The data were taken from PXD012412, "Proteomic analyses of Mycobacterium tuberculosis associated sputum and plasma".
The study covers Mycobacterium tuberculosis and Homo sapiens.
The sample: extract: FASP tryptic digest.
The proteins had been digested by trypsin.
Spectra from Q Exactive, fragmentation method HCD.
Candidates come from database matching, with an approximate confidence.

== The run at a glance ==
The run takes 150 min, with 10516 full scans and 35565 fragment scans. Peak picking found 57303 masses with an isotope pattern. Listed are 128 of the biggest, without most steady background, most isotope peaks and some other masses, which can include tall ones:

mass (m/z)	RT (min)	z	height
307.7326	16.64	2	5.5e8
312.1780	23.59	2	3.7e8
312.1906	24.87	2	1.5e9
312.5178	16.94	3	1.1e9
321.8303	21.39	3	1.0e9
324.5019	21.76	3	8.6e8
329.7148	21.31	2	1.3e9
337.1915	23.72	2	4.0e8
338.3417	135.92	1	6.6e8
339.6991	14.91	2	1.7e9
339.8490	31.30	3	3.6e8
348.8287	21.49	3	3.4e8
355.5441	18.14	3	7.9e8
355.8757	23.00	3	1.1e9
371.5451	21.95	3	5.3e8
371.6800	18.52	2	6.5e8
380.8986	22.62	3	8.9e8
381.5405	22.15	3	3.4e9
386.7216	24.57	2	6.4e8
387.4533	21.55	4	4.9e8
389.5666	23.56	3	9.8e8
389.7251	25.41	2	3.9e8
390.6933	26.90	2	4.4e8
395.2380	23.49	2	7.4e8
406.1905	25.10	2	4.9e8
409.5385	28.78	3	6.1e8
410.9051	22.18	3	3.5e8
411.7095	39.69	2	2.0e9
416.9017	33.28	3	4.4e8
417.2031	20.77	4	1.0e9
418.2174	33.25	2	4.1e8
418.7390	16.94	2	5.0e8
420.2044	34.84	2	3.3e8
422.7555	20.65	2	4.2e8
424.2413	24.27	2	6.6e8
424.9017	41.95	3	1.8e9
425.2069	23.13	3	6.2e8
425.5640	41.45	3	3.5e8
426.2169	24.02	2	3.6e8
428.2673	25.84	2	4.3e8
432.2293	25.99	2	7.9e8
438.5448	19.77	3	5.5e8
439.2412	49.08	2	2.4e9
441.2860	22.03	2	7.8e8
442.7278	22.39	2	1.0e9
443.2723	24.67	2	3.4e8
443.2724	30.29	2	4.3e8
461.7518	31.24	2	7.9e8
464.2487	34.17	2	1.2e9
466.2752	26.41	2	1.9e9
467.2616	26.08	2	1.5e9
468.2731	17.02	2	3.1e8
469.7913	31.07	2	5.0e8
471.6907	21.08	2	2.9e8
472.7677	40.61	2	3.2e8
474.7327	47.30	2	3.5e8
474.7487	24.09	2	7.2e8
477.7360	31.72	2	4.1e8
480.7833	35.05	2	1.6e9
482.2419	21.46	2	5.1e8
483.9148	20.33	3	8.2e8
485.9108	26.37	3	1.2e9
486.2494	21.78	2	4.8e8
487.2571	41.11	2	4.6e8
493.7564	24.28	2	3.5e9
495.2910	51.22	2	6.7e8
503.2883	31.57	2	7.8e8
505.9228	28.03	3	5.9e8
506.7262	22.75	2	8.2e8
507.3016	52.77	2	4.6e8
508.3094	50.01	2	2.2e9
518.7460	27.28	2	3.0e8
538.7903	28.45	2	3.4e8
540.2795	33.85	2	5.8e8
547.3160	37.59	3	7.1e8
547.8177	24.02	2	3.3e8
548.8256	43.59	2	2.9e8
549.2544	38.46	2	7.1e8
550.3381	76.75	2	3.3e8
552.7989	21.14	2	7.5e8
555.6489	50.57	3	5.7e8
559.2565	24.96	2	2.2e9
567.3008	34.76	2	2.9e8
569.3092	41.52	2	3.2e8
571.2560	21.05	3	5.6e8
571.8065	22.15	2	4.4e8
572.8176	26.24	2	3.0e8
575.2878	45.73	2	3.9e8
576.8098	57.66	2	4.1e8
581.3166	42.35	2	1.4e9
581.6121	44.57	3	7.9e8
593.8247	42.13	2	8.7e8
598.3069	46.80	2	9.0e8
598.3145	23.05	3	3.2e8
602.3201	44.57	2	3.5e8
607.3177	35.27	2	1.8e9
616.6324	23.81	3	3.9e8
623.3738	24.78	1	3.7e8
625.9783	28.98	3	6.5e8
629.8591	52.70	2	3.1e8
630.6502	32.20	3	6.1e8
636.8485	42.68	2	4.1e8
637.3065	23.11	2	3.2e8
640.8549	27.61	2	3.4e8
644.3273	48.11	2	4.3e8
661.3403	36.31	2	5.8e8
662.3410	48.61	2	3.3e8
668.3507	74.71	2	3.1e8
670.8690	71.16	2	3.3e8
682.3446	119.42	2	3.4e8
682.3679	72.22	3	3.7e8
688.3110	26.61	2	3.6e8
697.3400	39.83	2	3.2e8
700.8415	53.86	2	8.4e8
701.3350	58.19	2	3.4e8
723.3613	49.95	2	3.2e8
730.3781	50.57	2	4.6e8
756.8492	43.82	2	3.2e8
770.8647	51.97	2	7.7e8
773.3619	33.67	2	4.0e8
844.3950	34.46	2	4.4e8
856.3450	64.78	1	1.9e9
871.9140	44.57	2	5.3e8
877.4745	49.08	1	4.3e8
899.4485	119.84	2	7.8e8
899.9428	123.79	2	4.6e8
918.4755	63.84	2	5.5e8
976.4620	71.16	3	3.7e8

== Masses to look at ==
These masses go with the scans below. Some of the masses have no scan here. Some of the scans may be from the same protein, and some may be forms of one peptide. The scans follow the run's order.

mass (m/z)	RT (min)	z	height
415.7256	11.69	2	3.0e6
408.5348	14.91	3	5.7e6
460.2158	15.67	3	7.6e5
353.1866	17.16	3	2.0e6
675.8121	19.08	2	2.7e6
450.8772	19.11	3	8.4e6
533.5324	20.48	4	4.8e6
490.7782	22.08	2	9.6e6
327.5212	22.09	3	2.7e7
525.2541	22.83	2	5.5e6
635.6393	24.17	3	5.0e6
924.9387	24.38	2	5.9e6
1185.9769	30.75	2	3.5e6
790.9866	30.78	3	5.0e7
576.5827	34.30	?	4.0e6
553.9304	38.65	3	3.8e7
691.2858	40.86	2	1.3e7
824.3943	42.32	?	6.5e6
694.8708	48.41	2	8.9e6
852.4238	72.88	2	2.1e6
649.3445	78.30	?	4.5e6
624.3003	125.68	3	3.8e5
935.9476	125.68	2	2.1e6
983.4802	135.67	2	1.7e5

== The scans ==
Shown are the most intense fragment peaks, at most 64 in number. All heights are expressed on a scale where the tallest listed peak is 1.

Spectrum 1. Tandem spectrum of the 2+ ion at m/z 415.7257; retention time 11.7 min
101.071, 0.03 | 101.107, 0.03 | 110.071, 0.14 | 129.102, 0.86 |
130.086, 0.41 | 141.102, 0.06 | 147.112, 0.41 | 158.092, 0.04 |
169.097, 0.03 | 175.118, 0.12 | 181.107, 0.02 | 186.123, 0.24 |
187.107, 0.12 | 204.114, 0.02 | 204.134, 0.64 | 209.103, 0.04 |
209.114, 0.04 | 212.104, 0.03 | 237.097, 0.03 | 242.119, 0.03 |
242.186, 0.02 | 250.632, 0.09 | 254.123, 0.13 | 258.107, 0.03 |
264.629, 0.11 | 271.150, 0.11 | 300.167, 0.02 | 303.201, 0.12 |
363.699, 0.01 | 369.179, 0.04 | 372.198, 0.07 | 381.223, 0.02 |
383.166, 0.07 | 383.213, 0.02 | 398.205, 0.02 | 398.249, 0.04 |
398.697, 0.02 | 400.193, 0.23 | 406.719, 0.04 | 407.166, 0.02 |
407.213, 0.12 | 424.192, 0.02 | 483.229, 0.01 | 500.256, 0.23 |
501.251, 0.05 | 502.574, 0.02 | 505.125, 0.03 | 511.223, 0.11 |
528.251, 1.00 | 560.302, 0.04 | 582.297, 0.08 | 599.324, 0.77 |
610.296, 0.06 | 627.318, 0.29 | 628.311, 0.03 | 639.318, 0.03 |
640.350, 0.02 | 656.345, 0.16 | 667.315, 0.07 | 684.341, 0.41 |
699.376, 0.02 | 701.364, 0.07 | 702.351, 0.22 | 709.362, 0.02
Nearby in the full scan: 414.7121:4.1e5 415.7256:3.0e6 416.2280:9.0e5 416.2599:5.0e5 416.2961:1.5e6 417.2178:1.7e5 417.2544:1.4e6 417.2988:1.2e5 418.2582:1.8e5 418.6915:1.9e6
Labelled peaks: y1 = 147.11, y2 = 204.13, y3 = 303.20, y5 = 560.30, b2 = 271.15, b3 = 400.19, b4 = 528.25, b4++ = 264.63, b5 = 627.32, b6 = 684.34, y1-H2O = 129.10, y1-NH3 = 130.09, y2-H2O = 186.12, y2-NH3 = 187.11, y6-NH3 = 699.38, b2-NH3 = 254.12, b3-NH3 = 383.17, b4-NH3 = 511.22, b5-NH3 = 610.30, b6-NH3 = 667.32, a3 = 372.20, a4 = 500.26, a5 = 599.32, a6 = 656.35, precursor-H2O++ = 406.72, precursor-NH3++ = 407.21, int(EQ) = 258.11, immonium Q = 101.07, immonium K = 101.11
Top hit: NREQVGK
Confidence: secure, 99%
From: Mucin-5B (MUC5B, Q9HC84)

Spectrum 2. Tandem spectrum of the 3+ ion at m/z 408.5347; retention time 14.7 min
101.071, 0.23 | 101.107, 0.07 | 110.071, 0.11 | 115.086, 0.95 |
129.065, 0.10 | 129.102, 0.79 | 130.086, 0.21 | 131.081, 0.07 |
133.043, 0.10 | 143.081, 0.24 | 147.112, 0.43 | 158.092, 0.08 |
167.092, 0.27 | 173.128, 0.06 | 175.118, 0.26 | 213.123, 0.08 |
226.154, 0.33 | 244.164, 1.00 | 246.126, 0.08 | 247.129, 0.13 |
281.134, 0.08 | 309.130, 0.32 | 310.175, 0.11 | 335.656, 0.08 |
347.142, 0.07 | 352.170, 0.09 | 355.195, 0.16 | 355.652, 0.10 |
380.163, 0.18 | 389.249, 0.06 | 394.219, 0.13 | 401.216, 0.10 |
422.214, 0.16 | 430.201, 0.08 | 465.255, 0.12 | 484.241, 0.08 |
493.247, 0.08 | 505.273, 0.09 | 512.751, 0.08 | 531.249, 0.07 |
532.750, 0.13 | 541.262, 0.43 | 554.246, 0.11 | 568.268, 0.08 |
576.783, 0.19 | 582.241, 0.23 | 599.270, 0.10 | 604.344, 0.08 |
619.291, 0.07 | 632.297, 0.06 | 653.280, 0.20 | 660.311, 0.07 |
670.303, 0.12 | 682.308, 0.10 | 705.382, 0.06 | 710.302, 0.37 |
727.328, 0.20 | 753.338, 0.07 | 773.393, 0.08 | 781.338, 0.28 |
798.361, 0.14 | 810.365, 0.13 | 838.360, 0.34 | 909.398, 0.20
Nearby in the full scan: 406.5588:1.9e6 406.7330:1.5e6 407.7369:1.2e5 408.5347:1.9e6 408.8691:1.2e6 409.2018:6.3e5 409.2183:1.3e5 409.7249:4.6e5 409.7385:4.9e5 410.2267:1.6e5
Labelled peaks: y1 = 147.11, y2 = 244.16, y5 = 660.31, y6 = 773.39, y7++ = 484.24, y8++ = 512.75, y9++ = 541.26, y10++ = 576.78, b2 = 143.08, y1-H2O = 129.10, y1-NH3 = 130.09, y2-H2O = 226.15, y3-NH3 = 355.20, y9-NH3++ = 532.75, y10-NH3++ = 568.27, a2 = 115.09, int(GGH[+57.0215]) = 309.13, int(AGGH[+57.0215]) = 380.16, int(GGH[+57.0215]L) = 422.21, immonium Q = 101.07, immonium K = 101.11, immonium H = 110.07, immonium C(cam) = 133.04
Top hit: AAGGH[+57.0215]LC[+57.0215]QQPK
Confidence: probable, 90%
From: Mucin-5B (MUC5B, Q9HC84)

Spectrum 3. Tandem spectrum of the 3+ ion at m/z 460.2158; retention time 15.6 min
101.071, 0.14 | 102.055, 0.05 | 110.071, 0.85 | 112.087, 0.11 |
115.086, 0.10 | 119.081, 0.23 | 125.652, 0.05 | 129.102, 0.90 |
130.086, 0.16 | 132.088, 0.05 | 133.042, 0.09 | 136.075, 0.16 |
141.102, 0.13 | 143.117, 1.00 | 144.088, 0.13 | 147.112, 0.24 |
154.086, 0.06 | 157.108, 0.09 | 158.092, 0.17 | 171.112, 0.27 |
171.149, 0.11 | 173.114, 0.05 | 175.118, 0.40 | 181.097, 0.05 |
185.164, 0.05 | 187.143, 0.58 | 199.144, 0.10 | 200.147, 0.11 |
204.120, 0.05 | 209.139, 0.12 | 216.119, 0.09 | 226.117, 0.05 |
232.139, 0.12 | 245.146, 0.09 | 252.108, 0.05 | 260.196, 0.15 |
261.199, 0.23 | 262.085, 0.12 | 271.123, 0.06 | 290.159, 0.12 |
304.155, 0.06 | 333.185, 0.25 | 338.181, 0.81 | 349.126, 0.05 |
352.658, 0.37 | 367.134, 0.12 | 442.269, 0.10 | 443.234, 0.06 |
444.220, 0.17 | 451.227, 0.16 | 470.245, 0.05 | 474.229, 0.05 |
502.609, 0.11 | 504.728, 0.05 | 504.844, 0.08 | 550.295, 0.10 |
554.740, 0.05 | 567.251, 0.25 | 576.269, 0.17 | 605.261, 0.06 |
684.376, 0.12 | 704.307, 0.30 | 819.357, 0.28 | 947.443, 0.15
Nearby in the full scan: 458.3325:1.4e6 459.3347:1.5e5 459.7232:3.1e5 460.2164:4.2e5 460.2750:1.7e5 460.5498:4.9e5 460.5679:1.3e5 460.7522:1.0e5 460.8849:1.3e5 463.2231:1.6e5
Labelled peaks: y1 = 175.12, y2 = 232.14, y3 = 333.19, y5 = 576.27, y7 = 819.36, y8 = 947.44, y8++ = 474.23, b2 = 171.11, y1-H2O = 157.11, y1-NH3 = 158.09, y4-H2O = 443.23, y4-NH3 = 444.22, a2 = 143.12, immonium Q = 101.07, immonium E = 102.06, immonium R-NH3 = 112.09, immonium C(cam) = 133.04
Top hit: GLTC[+57.0215]KNEDQTGR
Confidence: secure, 99%
From: Mucin-5B (MUC5B, Q9HC84)

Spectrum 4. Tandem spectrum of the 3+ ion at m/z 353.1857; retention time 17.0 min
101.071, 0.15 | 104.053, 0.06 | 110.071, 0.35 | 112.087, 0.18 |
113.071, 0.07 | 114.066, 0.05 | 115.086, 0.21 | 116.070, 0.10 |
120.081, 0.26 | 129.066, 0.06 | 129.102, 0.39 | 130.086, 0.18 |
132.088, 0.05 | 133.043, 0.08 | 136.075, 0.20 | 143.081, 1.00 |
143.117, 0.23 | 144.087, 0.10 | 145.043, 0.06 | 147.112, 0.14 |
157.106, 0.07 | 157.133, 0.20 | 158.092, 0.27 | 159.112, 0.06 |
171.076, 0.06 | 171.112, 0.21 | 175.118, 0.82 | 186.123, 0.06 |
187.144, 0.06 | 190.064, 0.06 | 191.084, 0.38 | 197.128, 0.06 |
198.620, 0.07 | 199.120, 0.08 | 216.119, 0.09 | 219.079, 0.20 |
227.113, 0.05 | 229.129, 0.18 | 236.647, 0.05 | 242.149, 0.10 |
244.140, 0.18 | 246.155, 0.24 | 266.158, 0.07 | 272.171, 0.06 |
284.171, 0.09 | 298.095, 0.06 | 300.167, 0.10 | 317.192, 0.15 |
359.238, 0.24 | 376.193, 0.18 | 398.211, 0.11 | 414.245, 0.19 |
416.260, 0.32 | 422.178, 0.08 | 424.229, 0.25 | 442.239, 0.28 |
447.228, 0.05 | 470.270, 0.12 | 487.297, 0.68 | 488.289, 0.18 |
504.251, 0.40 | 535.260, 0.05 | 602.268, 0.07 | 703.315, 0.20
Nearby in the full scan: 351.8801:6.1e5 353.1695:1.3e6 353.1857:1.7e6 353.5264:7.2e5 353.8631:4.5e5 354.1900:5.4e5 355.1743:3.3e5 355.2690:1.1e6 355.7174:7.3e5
Labelled peaks: y1 = 147.11, y2 = 284.17, y5 = 602.27, y6 = 703.32, b2 = 171.11, b3 = 242.15, y1-H2O = 129.10, y1-NH3 = 130.09, y2-H2O = 266.16, a2 = 143.12, immonium H = 110.07, immonium C(cam) = 133.04
Top hit: VAAITSAC[+57.0215]HK
Confidence: probable, 85%
Could also be: none of these (outside chance, 15%)
From: Protein S100-P (S100P, P25815)

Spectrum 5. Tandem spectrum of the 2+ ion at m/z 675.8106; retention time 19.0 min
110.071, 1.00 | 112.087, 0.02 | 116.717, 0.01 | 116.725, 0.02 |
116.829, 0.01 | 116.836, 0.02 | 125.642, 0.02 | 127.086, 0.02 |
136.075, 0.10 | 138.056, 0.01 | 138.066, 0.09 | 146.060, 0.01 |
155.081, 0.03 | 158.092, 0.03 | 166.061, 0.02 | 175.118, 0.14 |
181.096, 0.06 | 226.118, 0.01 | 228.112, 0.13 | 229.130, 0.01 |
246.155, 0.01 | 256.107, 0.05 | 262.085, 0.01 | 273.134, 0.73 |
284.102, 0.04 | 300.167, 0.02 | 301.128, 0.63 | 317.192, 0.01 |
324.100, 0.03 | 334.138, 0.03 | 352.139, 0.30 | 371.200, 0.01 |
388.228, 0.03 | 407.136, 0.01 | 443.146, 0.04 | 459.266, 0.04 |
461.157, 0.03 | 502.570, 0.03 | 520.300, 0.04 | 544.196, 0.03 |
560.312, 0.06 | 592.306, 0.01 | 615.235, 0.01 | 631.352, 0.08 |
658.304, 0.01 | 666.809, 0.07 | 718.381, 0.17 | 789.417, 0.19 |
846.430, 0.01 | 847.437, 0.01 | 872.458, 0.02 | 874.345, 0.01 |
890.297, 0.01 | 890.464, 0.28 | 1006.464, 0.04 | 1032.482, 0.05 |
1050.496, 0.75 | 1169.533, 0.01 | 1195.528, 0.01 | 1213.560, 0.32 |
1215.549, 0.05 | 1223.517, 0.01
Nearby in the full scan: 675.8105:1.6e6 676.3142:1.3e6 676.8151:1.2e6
Labelled peaks: y1 = 175.12, y2 = 246.16, y3 = 317.19, y4 = 388.23, y5 = 459.27, y6 = 560.31, y7 = 631.35, y8 = 718.38, y9 = 789.42, y10 = 890.46, y11 = 1050.50, y12 = 1213.56, b2 = 301.13, b3 = 461.16, y1-NH3 = 158.09, y2-NH3 = 229.13, y3-NH3 = 300.17, y4-NH3 = 371.20, y10-H2O = 872.46, y11-H2O = 1032.48, b3-H2O = 443.15, b4-H2O = 544.20, b5-H2O = 615.24, b8-H2O = 874.35, a2 = 273.13, precursor-H2O++ = 666.81, int(C[+57.0215]T) = 262.09, int(YC[+57.0215]) = 324.10, immonium H = 110.07, immonium R-NH3 = 112.09, immonium Y = 136.08
Top hit: HYC[+57.0215]TASATAAAAR
Confidence: secure, 99%
From: Mucin-5B (MUC5B, Q9HC84)

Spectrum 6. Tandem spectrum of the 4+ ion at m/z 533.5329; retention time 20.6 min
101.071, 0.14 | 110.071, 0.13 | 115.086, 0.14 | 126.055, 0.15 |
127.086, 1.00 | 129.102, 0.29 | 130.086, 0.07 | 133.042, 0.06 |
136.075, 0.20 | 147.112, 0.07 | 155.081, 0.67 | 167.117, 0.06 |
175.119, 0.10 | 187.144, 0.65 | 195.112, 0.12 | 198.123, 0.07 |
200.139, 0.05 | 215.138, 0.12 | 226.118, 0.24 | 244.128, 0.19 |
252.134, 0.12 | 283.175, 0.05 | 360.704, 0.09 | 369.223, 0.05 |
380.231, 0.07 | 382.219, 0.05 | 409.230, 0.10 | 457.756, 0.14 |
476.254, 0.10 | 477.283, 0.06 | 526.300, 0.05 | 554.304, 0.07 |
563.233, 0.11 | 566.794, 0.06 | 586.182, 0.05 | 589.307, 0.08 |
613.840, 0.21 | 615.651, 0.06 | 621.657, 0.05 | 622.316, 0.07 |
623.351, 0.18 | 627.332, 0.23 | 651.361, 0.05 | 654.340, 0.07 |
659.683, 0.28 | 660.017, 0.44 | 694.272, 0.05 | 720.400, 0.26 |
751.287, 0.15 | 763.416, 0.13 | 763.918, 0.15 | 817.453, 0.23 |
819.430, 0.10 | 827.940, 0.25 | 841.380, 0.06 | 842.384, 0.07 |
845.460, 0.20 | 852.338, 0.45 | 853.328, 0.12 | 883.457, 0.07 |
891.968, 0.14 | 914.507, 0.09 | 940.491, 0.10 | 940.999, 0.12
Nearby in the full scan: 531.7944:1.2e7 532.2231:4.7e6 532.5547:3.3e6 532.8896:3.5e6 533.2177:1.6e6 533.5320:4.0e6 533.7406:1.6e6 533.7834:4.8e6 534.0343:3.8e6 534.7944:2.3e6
Labelled peaks: y1 = 147.11, y5 = 623.35, y6 = 720.40, y6++ = 360.70, b13++ = 819.43, y1-NH3 = 130.09, y4-NH3 = 477.28
Top hit: [+43.0058]-NLLLEEIRWSNPEFSLK
Confidence: outside chance, 35%
Could also be: none of these (favoured, 65%)
From: ATPase family AAA domain-containing protein 5 (ATAD5, Q96QE3), if the peptide is right

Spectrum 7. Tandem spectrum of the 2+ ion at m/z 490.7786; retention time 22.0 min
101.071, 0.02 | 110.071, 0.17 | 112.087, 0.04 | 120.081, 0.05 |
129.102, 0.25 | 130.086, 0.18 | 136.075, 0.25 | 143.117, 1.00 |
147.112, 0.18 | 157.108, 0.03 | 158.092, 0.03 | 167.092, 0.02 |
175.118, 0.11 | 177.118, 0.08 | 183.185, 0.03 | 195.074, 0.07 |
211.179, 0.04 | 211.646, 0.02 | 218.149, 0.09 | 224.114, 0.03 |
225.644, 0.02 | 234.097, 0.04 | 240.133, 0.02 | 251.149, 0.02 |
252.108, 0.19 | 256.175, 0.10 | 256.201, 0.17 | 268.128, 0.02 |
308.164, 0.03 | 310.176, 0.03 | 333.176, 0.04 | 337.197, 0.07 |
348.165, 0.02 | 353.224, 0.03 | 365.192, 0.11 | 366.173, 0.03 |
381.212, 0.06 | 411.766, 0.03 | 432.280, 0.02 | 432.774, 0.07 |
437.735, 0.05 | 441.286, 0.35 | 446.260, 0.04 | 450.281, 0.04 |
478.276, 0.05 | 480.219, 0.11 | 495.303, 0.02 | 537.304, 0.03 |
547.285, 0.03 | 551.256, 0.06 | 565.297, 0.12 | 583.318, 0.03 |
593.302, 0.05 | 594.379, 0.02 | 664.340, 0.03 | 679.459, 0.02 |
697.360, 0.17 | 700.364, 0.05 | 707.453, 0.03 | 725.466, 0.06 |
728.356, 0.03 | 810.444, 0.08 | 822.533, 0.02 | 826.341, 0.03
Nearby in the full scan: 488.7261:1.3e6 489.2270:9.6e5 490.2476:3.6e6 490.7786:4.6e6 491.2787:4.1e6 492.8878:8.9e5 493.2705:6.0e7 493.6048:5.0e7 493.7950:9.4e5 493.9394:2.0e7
Labelled peaks: y1 = 147.11, y2 = 218.15, y3 = 333.18, y4 = 446.26, y5 = 583.32, y7 = 697.36, y8 = 810.44, y1-H2O = 129.10, y1-NH3 = 130.09, a1 = 143.12, a2 = 256.20, int(HL) = 251.15, int(GGH) = 252.11, int(LGGH) = 365.19, int(HLD) = 366.17, immonium H = 110.07
Top hit: [+57.0215]-ILGGHLDAK
Confidence: probable, 90%
From: Haptoglobin (HP, P00738) (or a close relative)

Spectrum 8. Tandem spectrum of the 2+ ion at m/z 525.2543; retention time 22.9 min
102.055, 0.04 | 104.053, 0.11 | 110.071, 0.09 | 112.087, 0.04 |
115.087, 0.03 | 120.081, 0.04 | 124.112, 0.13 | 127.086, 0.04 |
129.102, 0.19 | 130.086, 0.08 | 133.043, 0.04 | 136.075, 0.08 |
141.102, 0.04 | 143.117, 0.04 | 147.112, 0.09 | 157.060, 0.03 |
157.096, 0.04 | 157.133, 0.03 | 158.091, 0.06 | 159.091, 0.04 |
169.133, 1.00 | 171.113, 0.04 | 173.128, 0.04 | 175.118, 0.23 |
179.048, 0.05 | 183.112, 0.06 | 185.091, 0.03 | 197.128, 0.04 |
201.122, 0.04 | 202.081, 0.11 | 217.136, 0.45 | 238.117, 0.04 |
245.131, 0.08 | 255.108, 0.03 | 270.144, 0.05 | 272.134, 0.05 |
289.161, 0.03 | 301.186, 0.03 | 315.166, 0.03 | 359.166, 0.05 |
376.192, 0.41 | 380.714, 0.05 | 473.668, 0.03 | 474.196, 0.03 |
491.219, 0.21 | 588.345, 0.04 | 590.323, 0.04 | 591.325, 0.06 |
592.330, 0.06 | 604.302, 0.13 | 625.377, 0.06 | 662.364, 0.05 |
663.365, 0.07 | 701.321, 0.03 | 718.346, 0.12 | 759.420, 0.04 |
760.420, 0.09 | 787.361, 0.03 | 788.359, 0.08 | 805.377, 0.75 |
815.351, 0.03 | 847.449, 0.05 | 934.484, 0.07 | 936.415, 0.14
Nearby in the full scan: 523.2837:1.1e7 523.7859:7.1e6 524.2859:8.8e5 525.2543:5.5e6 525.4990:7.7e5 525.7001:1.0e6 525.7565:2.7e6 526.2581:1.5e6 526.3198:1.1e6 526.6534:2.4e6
Labelled peaks: y1 = 175.12, y2 = 289.16, y3 = 376.19, y4 = 491.22, y5 = 604.30, y6 = 718.35, y7 = 805.38, y8 = 936.42, b2 = 245.13, y1-NH3 = 158.09, y2-NH3 = 272.13, y3-NH3 = 359.17, y4-NH3 = 474.20, y6-NH3 = 701.32, y7-H2O = 787.36, a2 = 217.14, int(SN) = 202.08, int(SNL) = 315.17, immonium M = 104.05, immonium R-NH3 = 112.09
Top hit: LMSNLDSNR
Confidence: secure, 99%
From: Protein S100-A4 (S100A4, P26447)

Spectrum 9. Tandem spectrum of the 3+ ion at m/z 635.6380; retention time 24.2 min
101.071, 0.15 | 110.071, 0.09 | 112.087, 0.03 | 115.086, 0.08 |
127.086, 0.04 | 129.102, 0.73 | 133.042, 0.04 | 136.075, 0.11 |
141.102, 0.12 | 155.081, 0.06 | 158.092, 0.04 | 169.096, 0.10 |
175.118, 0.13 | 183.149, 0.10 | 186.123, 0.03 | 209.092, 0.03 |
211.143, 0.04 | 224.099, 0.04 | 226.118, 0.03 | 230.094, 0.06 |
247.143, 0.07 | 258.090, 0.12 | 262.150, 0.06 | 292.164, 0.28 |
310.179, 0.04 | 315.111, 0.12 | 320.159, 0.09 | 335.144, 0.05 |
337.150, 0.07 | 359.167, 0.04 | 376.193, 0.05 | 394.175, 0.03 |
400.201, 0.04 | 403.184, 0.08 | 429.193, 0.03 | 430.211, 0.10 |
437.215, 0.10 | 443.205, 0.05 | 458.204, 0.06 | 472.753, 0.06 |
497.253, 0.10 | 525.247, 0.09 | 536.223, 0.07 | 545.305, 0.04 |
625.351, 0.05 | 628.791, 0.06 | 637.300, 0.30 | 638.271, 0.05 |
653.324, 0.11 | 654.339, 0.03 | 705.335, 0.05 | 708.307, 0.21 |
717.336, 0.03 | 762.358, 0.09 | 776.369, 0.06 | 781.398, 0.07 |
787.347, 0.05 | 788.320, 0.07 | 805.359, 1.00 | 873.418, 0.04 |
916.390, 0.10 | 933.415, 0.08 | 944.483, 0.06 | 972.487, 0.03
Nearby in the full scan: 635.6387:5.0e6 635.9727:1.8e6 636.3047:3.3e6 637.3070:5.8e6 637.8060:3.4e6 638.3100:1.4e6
Labelled peaks: y1 = 175.12, y2 = 262.15, y3 = 376.19, y4 = 536.22, y6 = 708.31, y7 = 805.36, y7++ = 403.18, y8 = 933.42, b2 = 320.16, b4 = 545.31, b5 = 705.34, b6 = 762.36, b7++ = 430.21, b8 = 972.49, y1-NH3 = 158.09, y3-NH3 = 359.17, y7-H2O = 787.35, y7-H2O++ = 394.18, y8-NH3 = 916.39, y8-H2O++ = 458.20, a1 = 129.10, a2 = 292.16, int(GP-CO) = 127.09, int(PA-CO) = 141.10, int(GP) = 155.08, int(PA) = 169.10, int(PI-CO) = 183.15, int(PI) = 211.14, int(QP) = 226.12, int(PC[+57.0215]-CO) = 230.09, int(PC[+57.0215]) = 258.09, int(PC[+57.0215]G) = 315.11, int(KPC[+57.0215]G) = 443.21, int(PC[+57.0215]GPI) = 525.25, immonium Q = 101.07, immonium R-NH3 = 112.09, immonium C(cam) = 133.04, immonium Y = 136.08
Top hit: [+57.0215]-VYKPC[+57.0215]GPIQPATC[+57.0215]NSR
Confidence: favoured, 70%
Could also be: none of these (outside chance, 30%)
From: Mucin-5B (MUC5B, Q9HC84), if the peptide is right

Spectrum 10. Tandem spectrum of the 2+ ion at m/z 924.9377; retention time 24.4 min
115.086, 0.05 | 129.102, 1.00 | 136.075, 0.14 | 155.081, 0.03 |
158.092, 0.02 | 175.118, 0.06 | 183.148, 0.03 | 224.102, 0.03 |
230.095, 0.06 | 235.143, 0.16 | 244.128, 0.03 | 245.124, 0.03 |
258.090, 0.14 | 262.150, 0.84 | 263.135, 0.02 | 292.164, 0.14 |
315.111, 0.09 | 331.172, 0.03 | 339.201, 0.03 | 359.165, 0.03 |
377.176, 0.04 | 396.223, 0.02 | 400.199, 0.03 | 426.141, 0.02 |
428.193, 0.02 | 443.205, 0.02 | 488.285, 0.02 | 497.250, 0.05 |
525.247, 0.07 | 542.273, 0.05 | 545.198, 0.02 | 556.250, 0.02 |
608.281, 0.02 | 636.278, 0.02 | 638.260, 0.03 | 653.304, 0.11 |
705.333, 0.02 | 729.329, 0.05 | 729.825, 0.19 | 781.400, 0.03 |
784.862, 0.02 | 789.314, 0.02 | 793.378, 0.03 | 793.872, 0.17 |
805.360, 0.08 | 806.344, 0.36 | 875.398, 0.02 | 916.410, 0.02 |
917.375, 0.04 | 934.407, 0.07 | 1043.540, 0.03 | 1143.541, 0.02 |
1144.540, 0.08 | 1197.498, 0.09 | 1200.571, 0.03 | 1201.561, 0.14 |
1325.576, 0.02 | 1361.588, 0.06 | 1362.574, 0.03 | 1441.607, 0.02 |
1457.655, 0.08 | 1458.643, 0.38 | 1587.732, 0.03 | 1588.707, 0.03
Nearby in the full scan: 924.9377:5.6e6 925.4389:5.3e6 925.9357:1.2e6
Labelled peaks: y1 = 175.12, y2 = 262.15, y3 = 377.18, y5 = 638.26, y7 = 806.34, y8 = 934.41, y10 = 1144.54, y11 = 1201.56, y12 = 1361.59, y13 = 1458.64, y13++ = 729.83, y14++ = 793.87, y15++ = 875.40, b2 = 263.14, b4 = 488.29, b6 = 705.33, b9 = 1043.54, b14 = 1587.73, y1-NH3 = 158.09, y3-H2O = 359.17, y7-NH3 = 789.31, y8-NH3 = 917.38, y13-NH3 = 1441.61, y14-H2O++ = 784.86, b2-H2O = 245.12, a2 = 235.14, int(GP) = 155.08, int(PC[+57.0215]-CO) = 230.10, int(PC[+57.0215]) = 258.09, int(YK) = 292.16, int(PC[+57.0215]G) = 315.11, int(PIQ) = 339.20, int(GPIQ) = 396.22, int(C[+57.0215]GPI) = 428.19, int(KPC[+57.0215]G) = 443.21, int(PC[+57.0215]GPI) = 525.25, int(PATC[+57.0215]N[+0.9840]) = 545.20, int(PC[+57.0215]GPIQ) = 653.30, immonium Y = 136.08
Top hit: VYKPC[+57.0215]GPIQPATC[+57.0215]N[+0.9840]SR
Confidence: secure, 99%
From: Mucin-5B (MUC5B, Q9HC84)

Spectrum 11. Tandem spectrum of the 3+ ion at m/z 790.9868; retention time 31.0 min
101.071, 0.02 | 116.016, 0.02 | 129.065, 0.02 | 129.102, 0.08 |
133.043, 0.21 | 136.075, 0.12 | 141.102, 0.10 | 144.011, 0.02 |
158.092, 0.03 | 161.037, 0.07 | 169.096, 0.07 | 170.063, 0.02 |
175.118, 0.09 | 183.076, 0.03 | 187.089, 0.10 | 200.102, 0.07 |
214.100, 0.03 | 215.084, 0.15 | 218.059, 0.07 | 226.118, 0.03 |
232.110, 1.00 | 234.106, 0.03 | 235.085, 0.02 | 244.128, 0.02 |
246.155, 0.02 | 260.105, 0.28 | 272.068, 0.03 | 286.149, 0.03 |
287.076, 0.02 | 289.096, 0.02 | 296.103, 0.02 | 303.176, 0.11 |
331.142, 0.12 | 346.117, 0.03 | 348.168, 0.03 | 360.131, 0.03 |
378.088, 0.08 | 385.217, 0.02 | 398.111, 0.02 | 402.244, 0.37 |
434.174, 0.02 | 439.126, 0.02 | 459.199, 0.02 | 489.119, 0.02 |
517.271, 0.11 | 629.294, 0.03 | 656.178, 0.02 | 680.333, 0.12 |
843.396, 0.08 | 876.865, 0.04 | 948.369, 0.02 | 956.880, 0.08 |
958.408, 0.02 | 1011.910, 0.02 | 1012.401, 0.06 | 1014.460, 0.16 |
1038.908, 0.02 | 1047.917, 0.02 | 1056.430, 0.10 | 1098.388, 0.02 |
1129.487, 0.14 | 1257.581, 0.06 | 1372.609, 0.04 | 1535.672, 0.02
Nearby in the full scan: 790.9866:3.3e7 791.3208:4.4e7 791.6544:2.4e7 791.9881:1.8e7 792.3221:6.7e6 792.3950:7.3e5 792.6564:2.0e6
Labelled peaks: y1 = 175.12, y2 = 246.16, y3 = 303.18, y4 = 402.24, y5 = 517.27, y6 = 680.33, y7 = 843.40, y9 = 1014.46, y10 = 1129.49, y11 = 1257.58, y11++ = 629.29, y12 = 1372.61, y13 = 1535.67, y15++ = 876.87, y16++ = 956.88, y18++ = 1056.43, b2 = 260.11, b3 = 331.14, b4 = 459.20, y1-NH3 = 158.09, y3-NH3 = 286.15, y4-NH3 = 385.22, y16-NH3++ = 948.37, y17-H2O++ = 1011.91, y17-NH3++ = 1012.40, y18-NH3++ = 1047.92, a1 = 133.04, a2 = 232.11, int(GA) = 129.07, int(AQ) = 200.10, int(C[+57.0215]G) = 218.06, int(DK) = 244.13, int(QC[+57.0215]) = 289.10, int(QC[+57.0215]G) = 346.12, int(AQC[+57.0215]) = 360.13, int(C[+57.0215]GC[+57.0215]) = 378.09, int(C[+57.0215]YD) = 439.13, immonium Q = 101.07, immonium Y = 136.08
Top hit: C[+57.0215]VAQC[+57.0215]GC[+57.0215]YDKDGNYYDVGAR
Confidence: secure, 99%
From: Mucin-5B (MUC5B, Q9HC84)

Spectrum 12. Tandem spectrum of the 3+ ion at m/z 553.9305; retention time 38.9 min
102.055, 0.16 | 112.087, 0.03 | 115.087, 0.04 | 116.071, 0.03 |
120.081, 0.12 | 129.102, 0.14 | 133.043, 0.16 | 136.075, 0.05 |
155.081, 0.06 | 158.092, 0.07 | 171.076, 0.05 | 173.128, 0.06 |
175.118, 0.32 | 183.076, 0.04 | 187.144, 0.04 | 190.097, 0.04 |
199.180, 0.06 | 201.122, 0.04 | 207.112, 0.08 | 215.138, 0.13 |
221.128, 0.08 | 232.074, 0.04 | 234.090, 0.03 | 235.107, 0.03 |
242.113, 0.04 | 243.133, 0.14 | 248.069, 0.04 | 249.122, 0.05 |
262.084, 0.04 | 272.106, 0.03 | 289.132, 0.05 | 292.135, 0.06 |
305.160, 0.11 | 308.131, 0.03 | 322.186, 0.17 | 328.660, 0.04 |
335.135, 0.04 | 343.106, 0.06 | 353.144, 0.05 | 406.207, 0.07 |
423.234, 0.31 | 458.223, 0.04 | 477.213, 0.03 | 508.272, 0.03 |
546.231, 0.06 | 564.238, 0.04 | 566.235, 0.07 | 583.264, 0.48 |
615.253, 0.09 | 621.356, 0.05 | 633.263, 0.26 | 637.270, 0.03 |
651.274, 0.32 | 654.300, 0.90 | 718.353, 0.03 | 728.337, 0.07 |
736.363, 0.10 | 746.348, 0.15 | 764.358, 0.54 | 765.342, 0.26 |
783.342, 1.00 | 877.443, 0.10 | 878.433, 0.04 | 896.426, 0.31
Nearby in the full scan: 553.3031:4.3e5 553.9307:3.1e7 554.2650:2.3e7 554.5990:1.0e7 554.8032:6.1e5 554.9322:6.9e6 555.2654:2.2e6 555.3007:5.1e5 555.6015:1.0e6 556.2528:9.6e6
Labelled peaks: y1 = 175.12, y2 = 322.19, y3 = 423.23, y4 = 583.26, y4++ = 292.14, y5 = 654.30, y6 = 783.34, y7 = 896.43, b2 = 289.13, b4 = 477.21, b5 = 564.24, b6 = 651.27, b7 = 764.36, b8 = 877.44, y1-NH3 = 158.09, y2-NH3 = 305.16, y3-NH3 = 406.21, y4-NH3 = 566.24, y5-NH3 = 637.27, b2-NH3 = 272.11, b5-H2O = 546.23, b6-H2O = 633.26, b7-H2O = 746.35, a7 = 736.36, int(SL-CO) = 173.13, int(SL) = 201.12, int(LE-CO) = 215.14, int(TF-CO) = 221.13, int(AC[+57.0215]) = 232.07, int(C[+57.0215]T-CO) = 234.09, int(LE) = 243.13, int(C[+57.0215]S) = 248.07, int(TF) = 249.12, int(C[+57.0215]T) = 262.08, immonium E = 102.06, immonium R-NH3 = 112.09, immonium F = 120.08, immonium C(cam) = 133.04
Top hit: KC[+57.0215]STSSLLEAC[+57.0215]TFR
Confidence: secure, 99%
From: Serotransferrin (TF, P02787)

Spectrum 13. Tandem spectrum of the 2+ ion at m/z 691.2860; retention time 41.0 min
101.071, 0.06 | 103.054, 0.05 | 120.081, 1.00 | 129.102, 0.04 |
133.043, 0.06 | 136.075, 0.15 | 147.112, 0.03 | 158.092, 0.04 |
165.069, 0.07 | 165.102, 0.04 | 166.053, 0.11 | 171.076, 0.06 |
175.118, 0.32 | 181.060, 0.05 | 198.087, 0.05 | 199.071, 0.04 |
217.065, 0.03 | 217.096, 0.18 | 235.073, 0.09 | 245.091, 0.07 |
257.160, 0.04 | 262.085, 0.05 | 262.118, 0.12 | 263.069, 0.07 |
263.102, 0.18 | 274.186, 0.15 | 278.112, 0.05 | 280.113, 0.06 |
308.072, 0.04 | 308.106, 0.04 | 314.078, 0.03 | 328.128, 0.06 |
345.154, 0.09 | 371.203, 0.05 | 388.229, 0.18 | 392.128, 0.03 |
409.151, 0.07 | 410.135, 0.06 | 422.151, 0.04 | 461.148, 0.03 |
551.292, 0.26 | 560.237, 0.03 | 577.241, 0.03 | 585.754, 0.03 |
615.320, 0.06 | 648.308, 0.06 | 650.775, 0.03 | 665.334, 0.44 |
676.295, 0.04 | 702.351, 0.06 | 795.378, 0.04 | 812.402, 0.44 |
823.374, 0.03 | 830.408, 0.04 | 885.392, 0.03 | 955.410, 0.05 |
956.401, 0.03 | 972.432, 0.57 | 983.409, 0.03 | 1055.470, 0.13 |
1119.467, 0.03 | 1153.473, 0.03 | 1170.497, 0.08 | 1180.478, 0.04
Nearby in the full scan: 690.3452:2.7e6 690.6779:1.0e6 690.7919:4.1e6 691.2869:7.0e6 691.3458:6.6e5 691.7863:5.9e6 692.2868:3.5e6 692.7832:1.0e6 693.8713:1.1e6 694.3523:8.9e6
Labelled peaks: y1 = 175.12, y2 = 274.19, y3 = 388.23, y4 = 551.29, y5 = 665.33, y6 = 812.40, y7 = 972.43, y8 = 1119.47, y8++ = 560.24, b2 = 263.10, b3 = 410.14, y1-NH3 = 158.09, y2-NH3 = 257.16, y3-NH3 = 371.20, y5-NH3 = 648.31, y6-NH3 = 795.38, y7-NH3 = 955.41, y8-CH4SO = 1055.47, y9-CH4SO = 1170.50, b2-H2O = 245.09, b3-H2O = 392.13, int(N[+0.9840]M[+15.9949]-CO) = 235.07, int(FN) = 262.12, int(N[+0.9840]M[+15.9949]) = 263.07, int(NY) = 278.11, int(C[+57.0215]F-CO) = 280.11, int(M[+15.9949]C[+57.0215]) = 308.07, int(C[+57.0215]F) = 308.11, immonium F = 120.08, immonium C(cam) = 133.04, immonium Y = 136.08
Top hit: FN[+0.9840]M[+15.9949]C[+57.0215]FNYNVR
Confidence: secure, 98%
From: Mucin-5B (MUC5B, Q9HC84)

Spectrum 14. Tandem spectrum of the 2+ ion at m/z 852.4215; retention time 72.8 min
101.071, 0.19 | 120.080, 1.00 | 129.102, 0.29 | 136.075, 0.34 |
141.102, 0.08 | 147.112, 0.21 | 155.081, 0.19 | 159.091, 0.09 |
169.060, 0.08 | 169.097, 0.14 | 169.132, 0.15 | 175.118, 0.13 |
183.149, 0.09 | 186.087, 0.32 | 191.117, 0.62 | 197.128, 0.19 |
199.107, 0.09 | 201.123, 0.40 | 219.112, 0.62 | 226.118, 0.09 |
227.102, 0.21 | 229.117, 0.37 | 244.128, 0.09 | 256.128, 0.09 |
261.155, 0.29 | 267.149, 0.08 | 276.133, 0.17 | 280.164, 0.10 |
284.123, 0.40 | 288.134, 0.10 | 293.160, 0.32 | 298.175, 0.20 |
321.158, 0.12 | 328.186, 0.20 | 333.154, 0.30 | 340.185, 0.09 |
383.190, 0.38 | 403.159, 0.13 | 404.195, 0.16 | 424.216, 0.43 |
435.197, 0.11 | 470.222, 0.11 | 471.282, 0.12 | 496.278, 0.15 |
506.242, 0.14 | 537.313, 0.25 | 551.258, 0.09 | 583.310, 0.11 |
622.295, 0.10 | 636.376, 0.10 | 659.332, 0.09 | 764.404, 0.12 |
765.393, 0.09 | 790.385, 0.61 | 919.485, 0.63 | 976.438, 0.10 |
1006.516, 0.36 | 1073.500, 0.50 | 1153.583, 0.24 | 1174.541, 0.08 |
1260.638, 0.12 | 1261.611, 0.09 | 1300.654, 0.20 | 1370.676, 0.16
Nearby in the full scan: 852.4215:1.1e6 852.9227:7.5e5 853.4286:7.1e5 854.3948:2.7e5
Labelled peaks: y1 = 147.11, y2 = 261.16, y3 = 424.22, y8 = 919.49, y9 = 1006.52, y10 = 1153.58, y11 = 1300.65, b2 = 219.11, b3 = 276.13, b4 = 404.20, b5 = 551.26, y1-H2O = 129.10, y2-NH3 = 244.13, a2 = 191.12, int(PG) = 155.08, int(GQ) = 186.09, int(EV-CO) = 201.12, int(EV) = 229.12, int(PGE) = 284.12, int(FGQ) = 333.15, int(PGEV) = 383.19, int(PGEVI) = 496.28, immonium Q = 101.07, immonium F = 120.08, immonium Y = 136.08
Top hit: AFGQFFSPGEVIYNK
Confidence: secure, 99%
From: Mucin-5B (MUC5B, Q9HC84)

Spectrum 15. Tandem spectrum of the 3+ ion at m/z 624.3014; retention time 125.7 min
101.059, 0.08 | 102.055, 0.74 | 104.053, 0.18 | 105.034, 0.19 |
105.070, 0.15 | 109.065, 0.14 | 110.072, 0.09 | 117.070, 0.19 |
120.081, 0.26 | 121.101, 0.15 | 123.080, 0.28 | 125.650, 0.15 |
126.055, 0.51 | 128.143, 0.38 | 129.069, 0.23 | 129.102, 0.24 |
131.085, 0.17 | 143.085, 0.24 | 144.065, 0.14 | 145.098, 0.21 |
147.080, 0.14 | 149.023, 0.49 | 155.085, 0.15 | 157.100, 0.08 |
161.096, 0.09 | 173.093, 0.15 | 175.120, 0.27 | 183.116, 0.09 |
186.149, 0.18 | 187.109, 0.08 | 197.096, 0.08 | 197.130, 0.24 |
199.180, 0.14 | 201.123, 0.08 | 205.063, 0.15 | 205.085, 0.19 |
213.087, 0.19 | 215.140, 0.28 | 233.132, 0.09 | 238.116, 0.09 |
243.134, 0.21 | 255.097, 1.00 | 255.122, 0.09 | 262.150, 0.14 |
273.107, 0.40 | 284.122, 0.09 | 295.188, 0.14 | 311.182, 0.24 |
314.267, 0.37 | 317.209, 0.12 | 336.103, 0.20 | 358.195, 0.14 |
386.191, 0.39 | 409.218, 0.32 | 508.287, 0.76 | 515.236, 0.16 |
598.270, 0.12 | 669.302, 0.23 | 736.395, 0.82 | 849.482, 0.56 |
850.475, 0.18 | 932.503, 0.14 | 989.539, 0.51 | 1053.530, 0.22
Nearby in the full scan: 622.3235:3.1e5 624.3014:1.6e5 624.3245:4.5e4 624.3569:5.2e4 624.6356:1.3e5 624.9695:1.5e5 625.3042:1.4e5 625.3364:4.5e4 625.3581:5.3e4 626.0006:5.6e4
Labelled peaks: y1 = 175.12, y2 = 262.15, y3 = 409.22, y4 = 508.29, y6 = 736.40, y7 = 849.48, y9 = 1053.53, b1 = 144.07, b2 = 273.11, b3 = 386.19, b4 = 515.24, y9-CH4SO = 989.54, b2-H2O = 255.10, b5-H2O = 598.27, b6-H2O = 669.30, a3 = 358.20, int(MGM[+15.9949]) = 336.10, immonium E = 102.06, immonium M = 104.05, immonium F = 120.08
Top hit: [+42.0106]-TELETAMGM[+15.9949]IIDVFSR
Confidence: probable, 90%
Could also be: [+42.0106]-TELETAM[+15.9949]GMIIDVFSR (outside chance, 5%)
From: Protein S100-P (S100P, P25815)

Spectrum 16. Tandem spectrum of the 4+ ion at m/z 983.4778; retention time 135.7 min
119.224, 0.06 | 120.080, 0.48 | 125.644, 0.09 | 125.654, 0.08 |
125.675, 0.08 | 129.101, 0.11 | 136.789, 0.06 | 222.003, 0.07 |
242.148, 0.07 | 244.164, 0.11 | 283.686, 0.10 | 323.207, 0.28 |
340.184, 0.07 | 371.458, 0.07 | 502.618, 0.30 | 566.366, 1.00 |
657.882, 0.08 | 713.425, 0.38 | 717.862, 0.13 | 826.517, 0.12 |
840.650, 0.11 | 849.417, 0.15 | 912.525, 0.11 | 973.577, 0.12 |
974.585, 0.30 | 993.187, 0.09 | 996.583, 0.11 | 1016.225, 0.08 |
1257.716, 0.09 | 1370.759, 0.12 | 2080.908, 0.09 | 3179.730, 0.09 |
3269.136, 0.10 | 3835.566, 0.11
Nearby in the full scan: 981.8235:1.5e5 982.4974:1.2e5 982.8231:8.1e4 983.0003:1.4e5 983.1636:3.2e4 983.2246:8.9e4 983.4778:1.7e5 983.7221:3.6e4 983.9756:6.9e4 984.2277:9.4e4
Labelled peaks: y2 = 244.16, y5 = 566.37, y5++ = 283.69, y6 = 713.43, y7 = 826.52, y8 = 973.58, y13 = 1370.76, y1-H2O = 129.10, int(PPK) = 323.21, int(PEL) = 340.18, immonium F = 120.08, y8 13C = 974.59
Top hit: C[+57.0215]PEPKSC[+57.0215]DTPPPC[+57.0215]PRC[+57.0215]PAPELLGGPSVFLFPPKPK via the M+1 peak
Confidence: uncertain, 60%
Could also be: none of these (uncertain, 40%)
From: Immunoglobulin heavy constant gamma 3 (IGHG3, P01860), if the peptide is right

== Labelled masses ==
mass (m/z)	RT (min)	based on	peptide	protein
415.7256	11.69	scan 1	NREQVGK	MUC5B
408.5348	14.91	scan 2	AAGGH[+57.0215]LC[+57.0215]QQPK	MUC5B
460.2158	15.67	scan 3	GLTC[+57.0215]KNEDQTGR	MUC5B
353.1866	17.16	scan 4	VAAITSAC[+57.0215]HK	S100P
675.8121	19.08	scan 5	HYC[+57.0215]TASATAAAAR	MUC5B
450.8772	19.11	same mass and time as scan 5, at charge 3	HYC[+57.0215]TASATAAAAR	MUC5B
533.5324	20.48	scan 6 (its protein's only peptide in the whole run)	[+43.0058]-NLLLEEIRWSNPEFSLK (only a guess)	ATAD5, if the peptide is right (rests on one peptide)
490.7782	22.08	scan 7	[+57.0215]-ILGGHLDAK	HP (or a close relative)
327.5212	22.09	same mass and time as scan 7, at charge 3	[+57.0215]-ILGGHLDAK	HP (or a close relative)
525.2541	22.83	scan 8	LMSNLDSNR	S100A4
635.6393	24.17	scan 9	[+57.0215]-VYKPC[+57.0215]GPIQPATC[+57.0215]NSR (uncertain)	MUC5B, if the peptide is right
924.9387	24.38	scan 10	VYKPC[+57.0215]GPIQPATC[+57.0215]N[+0.9840]SR	MUC5B
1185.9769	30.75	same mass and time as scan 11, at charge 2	C[+57.0215]VAQC[+57.0215]GC[+57.0215]YDKDGNYYDVGAR	MUC5B
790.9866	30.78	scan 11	C[+57.0215]VAQC[+57.0215]GC[+57.0215]YDKDGNYYDVGAR	MUC5B
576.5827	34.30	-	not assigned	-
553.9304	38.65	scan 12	KC[+57.0215]STSSLLEAC[+57.0215]TFR	TF
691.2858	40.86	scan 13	FN[+0.9840]M[+15.9949]C[+57.0215]FNYNVR	MUC5B
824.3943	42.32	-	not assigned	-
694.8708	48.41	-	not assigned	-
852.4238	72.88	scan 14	AFGQFFSPGEVIYNK	MUC5B
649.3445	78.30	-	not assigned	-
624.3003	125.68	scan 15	[+42.0106]-TELETAMGM[+15.9949]IIDVFSR (site uncertain)	S100P
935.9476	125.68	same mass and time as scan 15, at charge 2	[+42.0106]-TELETAMGM[+15.9949]IIDVFSR (site uncertain)	S100P
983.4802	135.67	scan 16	C[+57.0215]PEPKSC[+57.0215]DTPPPC[+57.0215]PRC[+57.0215]PAPELLGGPSVFLFPPKPK via the M+1 peak (uncertain)	IGHG3, if the peptide is right

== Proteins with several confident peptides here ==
- Scans 1, 2, 3, 5, 10, 11, 13 and 14: 8 peptides of Mucin-5B (MUC5B, Q9HC84). These scans cover residues 1214-1233, 1535-1545, 1854-1875, 2389-2395, 4947-4961, 5119-5131 and 5364-5379 of its 5762 residues. Scan 9 may belong here too.
- Scans 4 and 15: 2 peptides of Protein S100-P (S100P, P25815). These scans cover residues 2-17 and 78-87 of its 95 residues.